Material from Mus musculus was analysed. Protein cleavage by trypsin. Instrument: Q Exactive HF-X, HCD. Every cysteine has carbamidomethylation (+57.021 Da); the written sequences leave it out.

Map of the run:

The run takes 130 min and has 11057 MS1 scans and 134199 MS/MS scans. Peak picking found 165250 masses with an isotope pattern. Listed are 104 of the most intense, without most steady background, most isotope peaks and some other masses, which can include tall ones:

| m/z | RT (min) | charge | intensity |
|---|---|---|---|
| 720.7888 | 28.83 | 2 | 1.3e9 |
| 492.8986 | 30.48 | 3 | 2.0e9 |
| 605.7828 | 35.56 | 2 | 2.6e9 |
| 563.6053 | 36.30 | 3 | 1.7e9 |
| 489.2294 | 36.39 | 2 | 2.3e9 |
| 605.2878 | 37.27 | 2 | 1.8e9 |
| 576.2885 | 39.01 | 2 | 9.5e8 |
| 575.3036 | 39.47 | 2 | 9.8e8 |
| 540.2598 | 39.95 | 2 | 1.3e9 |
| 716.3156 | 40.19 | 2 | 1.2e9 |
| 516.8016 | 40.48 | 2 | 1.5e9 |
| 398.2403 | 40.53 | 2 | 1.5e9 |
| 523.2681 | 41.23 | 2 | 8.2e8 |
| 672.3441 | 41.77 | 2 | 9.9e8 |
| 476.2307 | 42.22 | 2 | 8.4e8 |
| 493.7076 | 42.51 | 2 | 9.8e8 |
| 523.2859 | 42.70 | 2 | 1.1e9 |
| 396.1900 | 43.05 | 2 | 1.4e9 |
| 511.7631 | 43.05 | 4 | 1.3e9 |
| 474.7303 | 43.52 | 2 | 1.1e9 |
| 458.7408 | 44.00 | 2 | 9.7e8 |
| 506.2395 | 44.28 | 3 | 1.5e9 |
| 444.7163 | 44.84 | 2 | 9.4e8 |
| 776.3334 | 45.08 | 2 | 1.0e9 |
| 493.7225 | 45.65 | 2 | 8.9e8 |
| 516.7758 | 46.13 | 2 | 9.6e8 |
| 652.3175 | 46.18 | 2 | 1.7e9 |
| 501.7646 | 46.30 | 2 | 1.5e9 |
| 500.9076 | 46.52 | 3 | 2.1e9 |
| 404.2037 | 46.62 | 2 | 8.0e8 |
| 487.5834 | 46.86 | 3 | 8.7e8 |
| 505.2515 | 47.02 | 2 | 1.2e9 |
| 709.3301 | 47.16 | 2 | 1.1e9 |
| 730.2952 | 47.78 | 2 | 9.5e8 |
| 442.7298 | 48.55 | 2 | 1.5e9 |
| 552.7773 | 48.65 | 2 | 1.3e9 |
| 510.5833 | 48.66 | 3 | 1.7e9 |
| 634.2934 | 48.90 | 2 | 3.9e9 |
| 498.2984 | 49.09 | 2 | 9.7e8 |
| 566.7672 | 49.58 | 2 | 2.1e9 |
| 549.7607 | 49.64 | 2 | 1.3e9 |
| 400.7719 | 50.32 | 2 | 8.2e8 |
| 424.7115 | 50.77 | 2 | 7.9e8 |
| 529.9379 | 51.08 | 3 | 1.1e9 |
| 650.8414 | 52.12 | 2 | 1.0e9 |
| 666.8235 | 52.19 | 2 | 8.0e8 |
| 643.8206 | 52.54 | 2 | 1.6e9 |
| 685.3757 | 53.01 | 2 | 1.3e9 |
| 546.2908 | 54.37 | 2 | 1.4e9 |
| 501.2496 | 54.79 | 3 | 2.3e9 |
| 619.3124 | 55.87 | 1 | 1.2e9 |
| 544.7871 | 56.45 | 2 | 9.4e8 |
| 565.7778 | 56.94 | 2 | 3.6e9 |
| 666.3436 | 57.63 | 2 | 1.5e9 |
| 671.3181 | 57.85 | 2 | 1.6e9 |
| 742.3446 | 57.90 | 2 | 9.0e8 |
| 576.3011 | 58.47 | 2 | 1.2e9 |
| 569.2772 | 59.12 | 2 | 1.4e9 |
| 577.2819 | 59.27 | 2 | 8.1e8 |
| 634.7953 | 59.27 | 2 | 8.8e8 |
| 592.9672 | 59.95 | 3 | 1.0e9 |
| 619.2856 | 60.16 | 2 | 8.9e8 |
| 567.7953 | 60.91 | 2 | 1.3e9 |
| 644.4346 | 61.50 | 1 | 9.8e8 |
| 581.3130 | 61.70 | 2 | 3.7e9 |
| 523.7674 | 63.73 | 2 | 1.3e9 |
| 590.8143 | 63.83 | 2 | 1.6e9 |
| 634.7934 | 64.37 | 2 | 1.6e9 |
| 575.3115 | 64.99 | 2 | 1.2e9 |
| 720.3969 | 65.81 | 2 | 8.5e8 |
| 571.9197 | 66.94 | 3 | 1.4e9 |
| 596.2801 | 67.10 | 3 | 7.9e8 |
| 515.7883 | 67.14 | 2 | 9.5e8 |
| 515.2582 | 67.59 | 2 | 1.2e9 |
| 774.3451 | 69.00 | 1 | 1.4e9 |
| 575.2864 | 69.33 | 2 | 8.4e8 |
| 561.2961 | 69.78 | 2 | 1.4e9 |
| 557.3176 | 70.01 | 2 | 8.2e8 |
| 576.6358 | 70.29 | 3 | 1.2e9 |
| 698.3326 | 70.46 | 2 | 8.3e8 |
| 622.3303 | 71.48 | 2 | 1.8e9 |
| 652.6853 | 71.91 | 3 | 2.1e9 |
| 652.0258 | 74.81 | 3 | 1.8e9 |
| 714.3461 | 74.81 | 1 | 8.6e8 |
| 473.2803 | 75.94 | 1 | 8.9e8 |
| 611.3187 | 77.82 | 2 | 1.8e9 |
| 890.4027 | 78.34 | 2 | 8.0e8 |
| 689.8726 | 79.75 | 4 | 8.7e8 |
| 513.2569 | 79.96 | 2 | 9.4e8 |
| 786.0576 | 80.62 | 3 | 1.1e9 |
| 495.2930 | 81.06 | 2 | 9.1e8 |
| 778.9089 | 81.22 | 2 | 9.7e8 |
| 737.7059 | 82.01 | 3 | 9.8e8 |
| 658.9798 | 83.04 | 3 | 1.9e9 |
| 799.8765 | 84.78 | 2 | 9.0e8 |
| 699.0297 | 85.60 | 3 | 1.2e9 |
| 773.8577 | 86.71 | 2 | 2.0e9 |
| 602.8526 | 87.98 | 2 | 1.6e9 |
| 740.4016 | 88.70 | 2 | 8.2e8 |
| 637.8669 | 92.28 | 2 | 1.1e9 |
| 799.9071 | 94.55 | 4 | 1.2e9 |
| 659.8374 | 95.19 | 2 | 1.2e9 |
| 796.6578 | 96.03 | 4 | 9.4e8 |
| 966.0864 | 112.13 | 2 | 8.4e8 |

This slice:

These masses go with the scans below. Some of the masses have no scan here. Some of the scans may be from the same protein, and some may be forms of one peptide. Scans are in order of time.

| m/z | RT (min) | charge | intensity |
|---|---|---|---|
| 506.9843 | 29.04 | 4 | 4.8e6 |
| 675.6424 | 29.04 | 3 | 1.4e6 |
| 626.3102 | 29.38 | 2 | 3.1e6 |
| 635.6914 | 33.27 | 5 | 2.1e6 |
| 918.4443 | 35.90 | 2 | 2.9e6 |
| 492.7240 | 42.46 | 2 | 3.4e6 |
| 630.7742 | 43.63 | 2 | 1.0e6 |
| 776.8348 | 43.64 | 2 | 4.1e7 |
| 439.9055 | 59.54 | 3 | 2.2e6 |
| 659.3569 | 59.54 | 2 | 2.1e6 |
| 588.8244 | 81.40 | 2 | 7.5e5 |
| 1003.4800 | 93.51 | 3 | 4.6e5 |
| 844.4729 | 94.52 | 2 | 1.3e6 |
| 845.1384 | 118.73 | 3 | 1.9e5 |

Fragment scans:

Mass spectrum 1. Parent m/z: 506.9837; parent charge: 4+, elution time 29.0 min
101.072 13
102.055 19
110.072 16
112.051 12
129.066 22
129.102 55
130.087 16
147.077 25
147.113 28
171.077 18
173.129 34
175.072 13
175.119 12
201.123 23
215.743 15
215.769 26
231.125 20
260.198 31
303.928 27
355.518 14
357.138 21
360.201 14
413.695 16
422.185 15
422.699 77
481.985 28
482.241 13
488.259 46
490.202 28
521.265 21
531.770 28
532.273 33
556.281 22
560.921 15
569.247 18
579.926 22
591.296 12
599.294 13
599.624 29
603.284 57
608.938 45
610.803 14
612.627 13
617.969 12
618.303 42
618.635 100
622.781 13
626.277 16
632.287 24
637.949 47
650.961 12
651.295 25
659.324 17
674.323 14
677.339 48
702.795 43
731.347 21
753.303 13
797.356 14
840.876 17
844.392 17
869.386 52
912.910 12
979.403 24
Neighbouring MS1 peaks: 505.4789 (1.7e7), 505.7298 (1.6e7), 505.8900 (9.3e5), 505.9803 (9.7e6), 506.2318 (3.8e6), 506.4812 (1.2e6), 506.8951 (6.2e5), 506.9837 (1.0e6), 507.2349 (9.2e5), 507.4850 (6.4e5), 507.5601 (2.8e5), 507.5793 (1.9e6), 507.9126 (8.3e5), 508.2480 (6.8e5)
Match: LSSGSEEDKKEEDSDEIK (99%)
From: Cysteine and histidine-rich domain-containing protein 1 (Chordc1, Q9D1P4)
Matched peaks: Imm-E at 102.06; y1-H2O at 129.10; y1-NH3 at 130.09; y1 at 147.11; a2 at 173.13; b2 at 201.12; y2 at 260.20; y14 3+ at 560.92; y15 3+ at 579.93; y5 at 591.30; y16 3+ at 608.94; y10 2+ at 610.80; y17 3+ at 637.95; b12-H2O 2+ at 651.30; y13 2+ at 797.36; y14 2+ at 840.88; y15 2+ at 869.39; y16 2+ at 912.91

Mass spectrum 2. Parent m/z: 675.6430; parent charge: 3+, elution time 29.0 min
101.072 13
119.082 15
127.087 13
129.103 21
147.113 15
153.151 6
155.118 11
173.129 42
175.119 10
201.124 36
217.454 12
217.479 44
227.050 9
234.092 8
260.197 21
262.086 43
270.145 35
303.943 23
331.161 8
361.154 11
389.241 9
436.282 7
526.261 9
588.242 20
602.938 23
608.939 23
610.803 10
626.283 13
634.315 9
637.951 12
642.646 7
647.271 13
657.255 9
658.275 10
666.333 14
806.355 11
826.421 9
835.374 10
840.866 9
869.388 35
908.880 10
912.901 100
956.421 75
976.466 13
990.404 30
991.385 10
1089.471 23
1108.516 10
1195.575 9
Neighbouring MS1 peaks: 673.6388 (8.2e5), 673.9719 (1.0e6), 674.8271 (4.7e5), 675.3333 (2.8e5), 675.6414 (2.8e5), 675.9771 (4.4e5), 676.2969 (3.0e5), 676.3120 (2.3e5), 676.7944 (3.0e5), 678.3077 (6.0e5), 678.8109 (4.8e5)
The same neutral mass as scan 1, in a different charge state and at about the same time. Recurring here: scan 1's y1, y2, y10 2+, y14 2+, y15 2+, y16 2+, y16 3+ and y17 3+.
Match: LSSGSEEDKKEEDSDEIK (99%)
From: Cysteine and histidine-rich domain-containing protein 1 (Chordc1, Q9D1P4)
Matched peaks: y1-H2O at 129.10; y1 at 147.11; a2 at 173.13; b2 at 201.12; y2 at 260.20; b3-H2O at 270.15; y3 at 389.24; y16 3+ at 608.94; y10 2+ at 610.80; y17 3+ at 637.95; y7 at 835.37; y14 2+ at 840.87; y15 2+ at 869.39; y16 2+ at 912.90; y17 2+ at 956.42

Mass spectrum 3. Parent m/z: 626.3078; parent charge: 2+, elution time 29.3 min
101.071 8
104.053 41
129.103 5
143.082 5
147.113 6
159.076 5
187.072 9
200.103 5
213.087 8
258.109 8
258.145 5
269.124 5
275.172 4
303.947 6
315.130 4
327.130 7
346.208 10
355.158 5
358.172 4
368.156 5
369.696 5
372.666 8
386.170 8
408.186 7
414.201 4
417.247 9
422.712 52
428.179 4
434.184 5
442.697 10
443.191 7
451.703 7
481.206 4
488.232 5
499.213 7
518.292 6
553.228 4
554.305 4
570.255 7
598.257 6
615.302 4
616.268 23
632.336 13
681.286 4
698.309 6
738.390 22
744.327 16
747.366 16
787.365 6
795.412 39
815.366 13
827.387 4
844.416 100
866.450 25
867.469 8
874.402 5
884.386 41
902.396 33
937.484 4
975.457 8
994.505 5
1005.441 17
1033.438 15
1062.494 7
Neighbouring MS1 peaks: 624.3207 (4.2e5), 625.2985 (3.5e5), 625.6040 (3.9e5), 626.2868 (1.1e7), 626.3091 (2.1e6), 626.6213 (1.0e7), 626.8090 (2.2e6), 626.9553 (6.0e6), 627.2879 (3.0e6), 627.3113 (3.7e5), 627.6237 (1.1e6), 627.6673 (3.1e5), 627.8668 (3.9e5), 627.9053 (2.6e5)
Match: GEAGAAGPSGPAGPR (99%)
From: Collagen alpha-2(I) chain (Col1a2, Q01149)
Matched peaks: a2 at 159.08; b2 at 187.07; b3 at 258.11; b4 at 315.13; a5 at 358.17; b5-H2O at 368.16; y8 2+ at 369.70; b5 at 386.17; y6 at 554.31; b9 at 698.31; y8 at 738.39; y9 at 795.41; y10 at 866.45; y11 at 937.48; y12 at 994.51

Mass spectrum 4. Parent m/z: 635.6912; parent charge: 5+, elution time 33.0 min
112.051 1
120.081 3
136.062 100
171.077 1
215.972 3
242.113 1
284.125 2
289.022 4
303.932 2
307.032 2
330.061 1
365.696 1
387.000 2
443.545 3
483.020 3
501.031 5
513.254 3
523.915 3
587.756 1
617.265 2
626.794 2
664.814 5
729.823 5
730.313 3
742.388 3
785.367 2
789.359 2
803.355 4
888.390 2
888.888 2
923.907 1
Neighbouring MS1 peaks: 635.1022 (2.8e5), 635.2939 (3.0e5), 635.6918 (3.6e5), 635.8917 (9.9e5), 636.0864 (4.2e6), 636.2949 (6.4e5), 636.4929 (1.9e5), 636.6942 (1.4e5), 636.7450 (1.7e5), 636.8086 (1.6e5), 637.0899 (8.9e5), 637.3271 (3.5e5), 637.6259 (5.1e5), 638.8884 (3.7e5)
Match: not identified

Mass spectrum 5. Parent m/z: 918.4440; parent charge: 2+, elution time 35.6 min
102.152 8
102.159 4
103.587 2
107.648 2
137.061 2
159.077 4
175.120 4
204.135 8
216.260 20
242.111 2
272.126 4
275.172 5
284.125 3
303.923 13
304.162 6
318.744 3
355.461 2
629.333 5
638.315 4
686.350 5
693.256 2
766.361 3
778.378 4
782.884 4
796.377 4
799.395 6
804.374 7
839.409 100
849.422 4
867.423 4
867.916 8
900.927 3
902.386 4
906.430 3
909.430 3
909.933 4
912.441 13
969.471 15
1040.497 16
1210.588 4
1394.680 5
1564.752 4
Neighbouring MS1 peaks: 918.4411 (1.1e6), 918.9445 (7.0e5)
Match: TGP[Oxidation]P[Oxidation]GPSGIAGP[Oxidation]P[Oxidation]GP[Oxidation]P[Oxidation]GAAGK (75%)
From: Collagen alpha-2(I) chain (Col1a2, Q01149), if the peptide is right
Matched peaks: b2 at 159.08; y2 at 204.14; b3 at 272.13; y3 at 275.17; GP[Oxidation]P[Oxidation] internal at 284.13; y7 at 629.33; y8 at 686.35; b9-H2O at 778.38; y18 2+ at 782.88; b9 at 796.38; y9 at 799.40; y19 2+ at 839.41; b10-H2O at 849.42; b10 at 867.42; y20 2+ at 867.92; b11-H2O at 906.43; parent-H2O 2+ at 909.43; parent-NH3 2+ at 909.93; y10 at 912.44; y11 at 969.47; y12 at 1040.50; y14 at 1210.59; y16 at 1394.68; y18 at 1564.75

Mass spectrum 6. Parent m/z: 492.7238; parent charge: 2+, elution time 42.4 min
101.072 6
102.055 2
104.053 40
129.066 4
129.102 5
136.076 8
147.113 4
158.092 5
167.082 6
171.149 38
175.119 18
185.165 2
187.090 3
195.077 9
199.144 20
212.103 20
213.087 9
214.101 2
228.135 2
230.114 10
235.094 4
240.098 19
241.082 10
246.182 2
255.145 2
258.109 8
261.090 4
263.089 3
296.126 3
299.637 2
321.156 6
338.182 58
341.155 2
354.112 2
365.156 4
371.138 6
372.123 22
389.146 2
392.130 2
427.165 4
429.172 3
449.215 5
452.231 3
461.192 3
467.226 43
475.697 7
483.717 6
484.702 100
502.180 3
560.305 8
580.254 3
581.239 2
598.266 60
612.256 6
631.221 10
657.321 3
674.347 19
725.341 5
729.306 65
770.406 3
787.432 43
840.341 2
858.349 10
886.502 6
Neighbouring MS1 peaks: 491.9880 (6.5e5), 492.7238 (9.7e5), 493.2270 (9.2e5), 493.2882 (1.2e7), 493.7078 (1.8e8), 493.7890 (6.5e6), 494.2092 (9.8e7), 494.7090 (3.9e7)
Match: QMLCYNR (85%); alternatively QMLCNYR (5%)
These differ by one swap of neighbours.
From: Mitochondrial-processing peptidase subunit beta (Pmpcb, Q9CXT8)
Matched peaks (top candidate): a1 at 101.07; Imm-M at 104.05; Imm-Y at 136.08; y1-NH3 at 158.09; y1 at 175.12; y3 at 452.23; parent-H2O 2+ at 483.72; y4 at 612.26; y5 at 725.34
Probably mixed in: VVINGQEVK/2 at m/z 493.29, with y1 at 147.11; b2 at 199.14; y2 at 246.18; y5 at 560.31; y6 at 674.35; y7 at 787.43; y8 at 886.50

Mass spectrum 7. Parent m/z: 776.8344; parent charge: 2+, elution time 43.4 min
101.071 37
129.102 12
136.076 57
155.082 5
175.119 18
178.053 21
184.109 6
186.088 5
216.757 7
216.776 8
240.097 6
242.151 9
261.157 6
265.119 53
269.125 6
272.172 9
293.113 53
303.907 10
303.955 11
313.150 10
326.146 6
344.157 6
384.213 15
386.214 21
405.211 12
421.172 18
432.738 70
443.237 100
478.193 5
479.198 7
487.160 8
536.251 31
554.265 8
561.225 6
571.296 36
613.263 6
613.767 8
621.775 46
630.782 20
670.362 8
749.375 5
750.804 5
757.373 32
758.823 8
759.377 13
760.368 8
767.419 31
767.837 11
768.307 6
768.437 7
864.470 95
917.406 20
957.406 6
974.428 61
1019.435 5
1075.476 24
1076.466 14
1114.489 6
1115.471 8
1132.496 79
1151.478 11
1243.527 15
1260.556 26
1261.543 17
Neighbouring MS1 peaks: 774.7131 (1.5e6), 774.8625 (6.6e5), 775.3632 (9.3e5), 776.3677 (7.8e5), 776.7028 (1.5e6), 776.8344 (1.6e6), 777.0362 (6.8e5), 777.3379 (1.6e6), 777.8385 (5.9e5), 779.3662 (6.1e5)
Match: YEQGTGCWQGPNR (99%)
From: Glucosidase 2 subunit beta (Prkcsh, O08795)
Matched peaks: Imm-Q at 101.07; Imm-Y at 136.08; GP internal at 155.08; y1 at 175.12; QG internal at 186.09; a2 at 265.12; GPN internal at 269.13; b2 at 293.11; QGTG internal at 344.16; y3 at 386.21; b3 at 421.17; y4 at 443.24; b4 at 478.19; y5-NH3 at 554.27; y5 at 571.30; y11-H2O 2+ at 621.78; y11 2+ at 630.78; y6 at 757.37; y7 at 917.41; y8-NH3 at 957.41; y8 at 974.43; y9 at 1075.48; y10-H2O at 1114.49; y10-NH3 at 1115.47; y10 at 1132.50; y11-NH3 at 1243.53; y11 at 1260.56
Probably mixed in: GGGGPGGGGPGGGGASGGPSQPPGGGGPGIR/3 at m/z 776.37, with b5 at 326.15; y8 at 670.36; y9 at 767.42; y10 at 864.47; b18 at 1151.48

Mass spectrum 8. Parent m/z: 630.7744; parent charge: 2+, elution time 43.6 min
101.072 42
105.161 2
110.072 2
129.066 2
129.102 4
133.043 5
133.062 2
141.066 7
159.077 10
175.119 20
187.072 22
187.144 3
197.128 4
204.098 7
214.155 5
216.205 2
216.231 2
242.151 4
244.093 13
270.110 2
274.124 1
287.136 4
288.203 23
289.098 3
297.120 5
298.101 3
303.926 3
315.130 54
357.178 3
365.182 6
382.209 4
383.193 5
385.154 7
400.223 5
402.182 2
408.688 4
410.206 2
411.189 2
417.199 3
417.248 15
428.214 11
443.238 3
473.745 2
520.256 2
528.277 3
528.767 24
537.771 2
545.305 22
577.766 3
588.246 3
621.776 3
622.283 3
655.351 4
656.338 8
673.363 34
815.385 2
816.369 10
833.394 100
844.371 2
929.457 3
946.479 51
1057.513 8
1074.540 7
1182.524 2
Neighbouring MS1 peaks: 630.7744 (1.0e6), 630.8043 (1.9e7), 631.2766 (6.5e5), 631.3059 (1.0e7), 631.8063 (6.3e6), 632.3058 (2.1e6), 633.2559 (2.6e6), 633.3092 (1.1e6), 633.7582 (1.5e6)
Match: unidentified

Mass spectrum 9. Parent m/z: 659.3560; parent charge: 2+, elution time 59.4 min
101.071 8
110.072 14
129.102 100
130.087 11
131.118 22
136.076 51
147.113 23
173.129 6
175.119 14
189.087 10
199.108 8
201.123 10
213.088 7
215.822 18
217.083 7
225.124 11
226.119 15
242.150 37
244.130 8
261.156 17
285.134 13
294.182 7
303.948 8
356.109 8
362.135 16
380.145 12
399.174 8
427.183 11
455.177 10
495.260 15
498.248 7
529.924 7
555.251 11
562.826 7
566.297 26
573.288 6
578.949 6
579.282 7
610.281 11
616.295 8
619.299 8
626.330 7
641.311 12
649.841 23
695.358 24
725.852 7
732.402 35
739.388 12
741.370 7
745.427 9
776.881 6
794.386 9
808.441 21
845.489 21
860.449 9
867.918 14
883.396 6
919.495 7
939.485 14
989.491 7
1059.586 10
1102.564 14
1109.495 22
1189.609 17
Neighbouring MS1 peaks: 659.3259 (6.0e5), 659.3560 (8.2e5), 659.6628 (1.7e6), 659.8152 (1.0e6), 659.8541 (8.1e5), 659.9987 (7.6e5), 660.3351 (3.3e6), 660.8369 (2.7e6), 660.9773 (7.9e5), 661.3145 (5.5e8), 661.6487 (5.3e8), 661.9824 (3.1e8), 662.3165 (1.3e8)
Match: KSLEDQVETLR (90%)
From: Glucosidase 2 subunit beta (Prkcsh, O08795)
Matched peaks: Imm-Q at 101.07; y1 at 175.12; b2-NH3 at 199.11; b5 at 573.29; y6 at 745.43; y7 at 860.45; y8 at 989.49; y10 at 1189.61
Probably mixed in: LQFHNVKPECLDAYNK/3 at m/z 659.33, with y1 at 147.11; b2 at 242.15; y2 at 261.16; y4 at 495.26; y5 at 610.28; b6 at 739.39; y7 at 883.40; y9 at 1109.50

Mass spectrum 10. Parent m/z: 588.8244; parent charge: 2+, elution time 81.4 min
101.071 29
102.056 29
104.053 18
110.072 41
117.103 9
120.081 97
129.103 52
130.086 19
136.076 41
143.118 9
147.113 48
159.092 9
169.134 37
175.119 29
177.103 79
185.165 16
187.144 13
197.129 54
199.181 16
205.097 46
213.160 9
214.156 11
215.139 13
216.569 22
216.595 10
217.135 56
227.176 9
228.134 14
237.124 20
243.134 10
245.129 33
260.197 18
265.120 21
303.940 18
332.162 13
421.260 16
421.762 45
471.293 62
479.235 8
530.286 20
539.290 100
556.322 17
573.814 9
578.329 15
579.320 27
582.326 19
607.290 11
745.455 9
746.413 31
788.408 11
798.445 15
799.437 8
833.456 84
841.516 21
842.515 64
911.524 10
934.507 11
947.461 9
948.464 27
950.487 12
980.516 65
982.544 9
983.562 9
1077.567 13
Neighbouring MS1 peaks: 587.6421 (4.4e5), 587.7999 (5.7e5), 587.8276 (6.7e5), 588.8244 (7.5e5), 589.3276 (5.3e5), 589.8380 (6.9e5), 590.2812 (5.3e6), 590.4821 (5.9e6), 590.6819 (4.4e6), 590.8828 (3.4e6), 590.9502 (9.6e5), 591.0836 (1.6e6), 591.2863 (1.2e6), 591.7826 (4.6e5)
Match: VPFSFQPNLK (99%)
From: FERM, RhoGEF and pleckstrin domain protein 2 (Farp2, D3Z4C0)
Matched peaks: Imm-Q at 101.07; Imm-F at 120.08; y1-H2O at 129.10; y1-NH3 at 130.09; y1 at 147.11; a2 at 169.13; b2 at 197.13; y2 at 260.20; PFS internal at 332.16; y4 at 471.29; y9-H2O 2+ at 530.29; y9 2+ at 539.29; y5-NH3 at 582.33; PFSFQ internal at 607.29; y6 at 746.41; y7 at 833.46; y8 at 980.52; y9 at 1077.57

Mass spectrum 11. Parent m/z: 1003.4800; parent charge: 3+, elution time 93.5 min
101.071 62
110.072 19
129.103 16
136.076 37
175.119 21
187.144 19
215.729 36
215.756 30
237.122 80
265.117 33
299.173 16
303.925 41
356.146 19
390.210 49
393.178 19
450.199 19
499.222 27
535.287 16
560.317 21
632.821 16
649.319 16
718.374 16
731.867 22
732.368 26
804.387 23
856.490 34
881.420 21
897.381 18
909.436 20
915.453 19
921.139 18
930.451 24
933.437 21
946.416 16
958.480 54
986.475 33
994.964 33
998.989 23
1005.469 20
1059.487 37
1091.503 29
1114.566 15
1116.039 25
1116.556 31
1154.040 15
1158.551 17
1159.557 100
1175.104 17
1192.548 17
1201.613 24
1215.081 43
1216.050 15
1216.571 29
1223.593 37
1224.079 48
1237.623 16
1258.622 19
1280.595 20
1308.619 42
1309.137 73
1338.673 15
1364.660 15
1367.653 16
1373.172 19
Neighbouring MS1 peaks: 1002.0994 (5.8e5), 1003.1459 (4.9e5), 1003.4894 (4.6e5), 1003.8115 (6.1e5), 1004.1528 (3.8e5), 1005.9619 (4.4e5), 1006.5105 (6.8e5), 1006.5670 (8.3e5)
Match: TYQGLQSLEEVCVYHSGVPIFHEGMK (99%)
From: Cysteine and histidine-rich domain-containing protein 1 (Chordc1, Q9D1P4)
Matched peaks: Imm-Q at 101.07; Imm-H at 110.07; y1-H2O at 129.10; Imm-Y at 136.08; a2 at 237.12; b2 at 265.12; QGL internal at 299.17; b3 at 393.18; b4 at 450.20; y16 2+ at 930.45; y8 at 958.48; y17-NH3 2+ at 986.48; y17 2+ at 994.96; y18 2+ at 1059.49; y10 at 1114.57; y19 2+ at 1116.04; y20 2+ at 1159.56; y11 at 1201.61; y21-NH3 2+ at 1215.08; y21 2+ at 1223.59; y23 2+ at 1308.62; y12 at 1338.67

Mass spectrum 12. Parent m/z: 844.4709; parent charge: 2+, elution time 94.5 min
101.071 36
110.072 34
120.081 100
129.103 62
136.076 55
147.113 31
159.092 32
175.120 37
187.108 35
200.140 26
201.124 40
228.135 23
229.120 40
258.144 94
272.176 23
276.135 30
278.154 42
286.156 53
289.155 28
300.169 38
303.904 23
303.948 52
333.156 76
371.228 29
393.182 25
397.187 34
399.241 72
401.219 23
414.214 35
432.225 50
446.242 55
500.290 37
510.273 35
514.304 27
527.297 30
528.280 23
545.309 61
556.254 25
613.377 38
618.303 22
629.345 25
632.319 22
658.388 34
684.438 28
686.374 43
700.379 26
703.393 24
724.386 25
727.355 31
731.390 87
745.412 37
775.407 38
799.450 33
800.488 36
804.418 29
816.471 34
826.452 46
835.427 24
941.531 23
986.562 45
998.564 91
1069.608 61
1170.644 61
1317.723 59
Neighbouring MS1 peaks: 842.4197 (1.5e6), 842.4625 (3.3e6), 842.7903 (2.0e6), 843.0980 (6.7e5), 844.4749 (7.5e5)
Match: SVAIFTAGQESPIVLR (99%)
From: E3 ubiquitin-protein ligase UBR5 (Ubr5, Q80TP3)
Matched peaks: Imm-Q at 101.07; Imm-F at 120.08; y1 at 175.12; b2 at 187.11; b3 at 258.14; b4 at 371.23; b5-H2O at 500.29; y6 at 684.44; y8 at 941.53; y9 at 998.56; y10 at 1069.61; y11 at 1170.64; y12 at 1317.72

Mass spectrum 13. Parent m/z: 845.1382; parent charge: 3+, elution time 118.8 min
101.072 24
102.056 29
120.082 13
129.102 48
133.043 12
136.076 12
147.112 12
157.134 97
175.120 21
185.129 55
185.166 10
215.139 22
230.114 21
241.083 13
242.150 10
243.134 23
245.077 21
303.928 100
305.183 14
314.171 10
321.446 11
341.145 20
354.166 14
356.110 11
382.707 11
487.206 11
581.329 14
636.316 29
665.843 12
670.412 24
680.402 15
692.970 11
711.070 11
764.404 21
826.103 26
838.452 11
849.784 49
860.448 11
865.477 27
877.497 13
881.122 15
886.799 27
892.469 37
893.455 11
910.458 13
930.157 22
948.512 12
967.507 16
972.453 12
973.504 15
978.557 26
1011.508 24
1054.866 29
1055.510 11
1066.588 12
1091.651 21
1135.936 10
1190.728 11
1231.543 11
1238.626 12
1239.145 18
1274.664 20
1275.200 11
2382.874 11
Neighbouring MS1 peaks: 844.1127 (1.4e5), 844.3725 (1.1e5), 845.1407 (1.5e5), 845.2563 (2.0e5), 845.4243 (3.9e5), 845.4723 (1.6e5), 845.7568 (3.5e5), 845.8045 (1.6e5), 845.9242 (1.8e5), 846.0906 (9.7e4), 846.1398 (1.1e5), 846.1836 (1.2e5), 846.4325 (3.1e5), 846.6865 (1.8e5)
Match: KLLDSLPSDTCLVLLNAVYLSAK (90%)
From: Plasma protease C1 inhibitor (Serping1, P97290)
Matched peaks: y1-H2O at 129.10; Imm-C(cam) at 133.04; Imm-Y at 136.08; y1 at 147.11; y3 at 305.18; y5 at 581.33; b6 at 670.41; y6 at 680.40; y8 at 865.48; y9 at 978.56; y10 at 1091.65; y11 at 1190.73

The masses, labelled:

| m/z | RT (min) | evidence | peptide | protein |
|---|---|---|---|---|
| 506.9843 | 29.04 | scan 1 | LSSGSEEDKKEEDSDEIK | Chordc1 |
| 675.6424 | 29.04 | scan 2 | LSSGSEEDKKEEDSDEIK | Chordc1 |
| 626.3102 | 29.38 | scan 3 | GEAGAAGPSGPAGPR | Col1a2 |
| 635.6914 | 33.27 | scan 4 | unknown | - |
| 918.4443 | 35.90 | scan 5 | TGP[Oxidation]P[Oxidation]GPSGIAGP[Oxidation]P[Oxidation]GP[Oxidation]P[Oxidation]GAAGK (uncertain) | Col1a2, if the peptide is right |
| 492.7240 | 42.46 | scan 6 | QMLCYNR | Pmpcb |
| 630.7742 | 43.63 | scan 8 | unknown | - |
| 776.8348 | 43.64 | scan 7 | YEQGTGCWQGPNR | Prkcsh |
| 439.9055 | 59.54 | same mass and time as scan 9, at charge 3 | KSLEDQVETLR | Prkcsh |
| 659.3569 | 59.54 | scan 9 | KSLEDQVETLR | Prkcsh |
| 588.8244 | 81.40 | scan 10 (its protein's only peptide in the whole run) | VPFSFQPNLK | Farp2 (rests on one peptide) |
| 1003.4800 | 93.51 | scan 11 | TYQGLQSLEEVCVYHSGVPIFHEGMK | Chordc1 |
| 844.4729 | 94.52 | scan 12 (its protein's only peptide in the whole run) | SVAIFTAGQESPIVLR | Ubr5 (rests on one peptide) |
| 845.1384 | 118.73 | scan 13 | KLLDSLPSDTCLVLLNAVYLSAK | Serping1 |

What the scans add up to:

- Scans 1, 2 and 11: 2 peptides of Cysteine and histidine-rich domain-containing protein 1 (Chordc1, Q9D1P4). These scans cover residues 135-152 and 165-190 of its 331 residues.
- Scans 7 and 9: 2 peptides of Glucosidase 2 subunit beta (Prkcsh, O08795). These scans cover residues 167-177 and 458-470 of its 521 residues.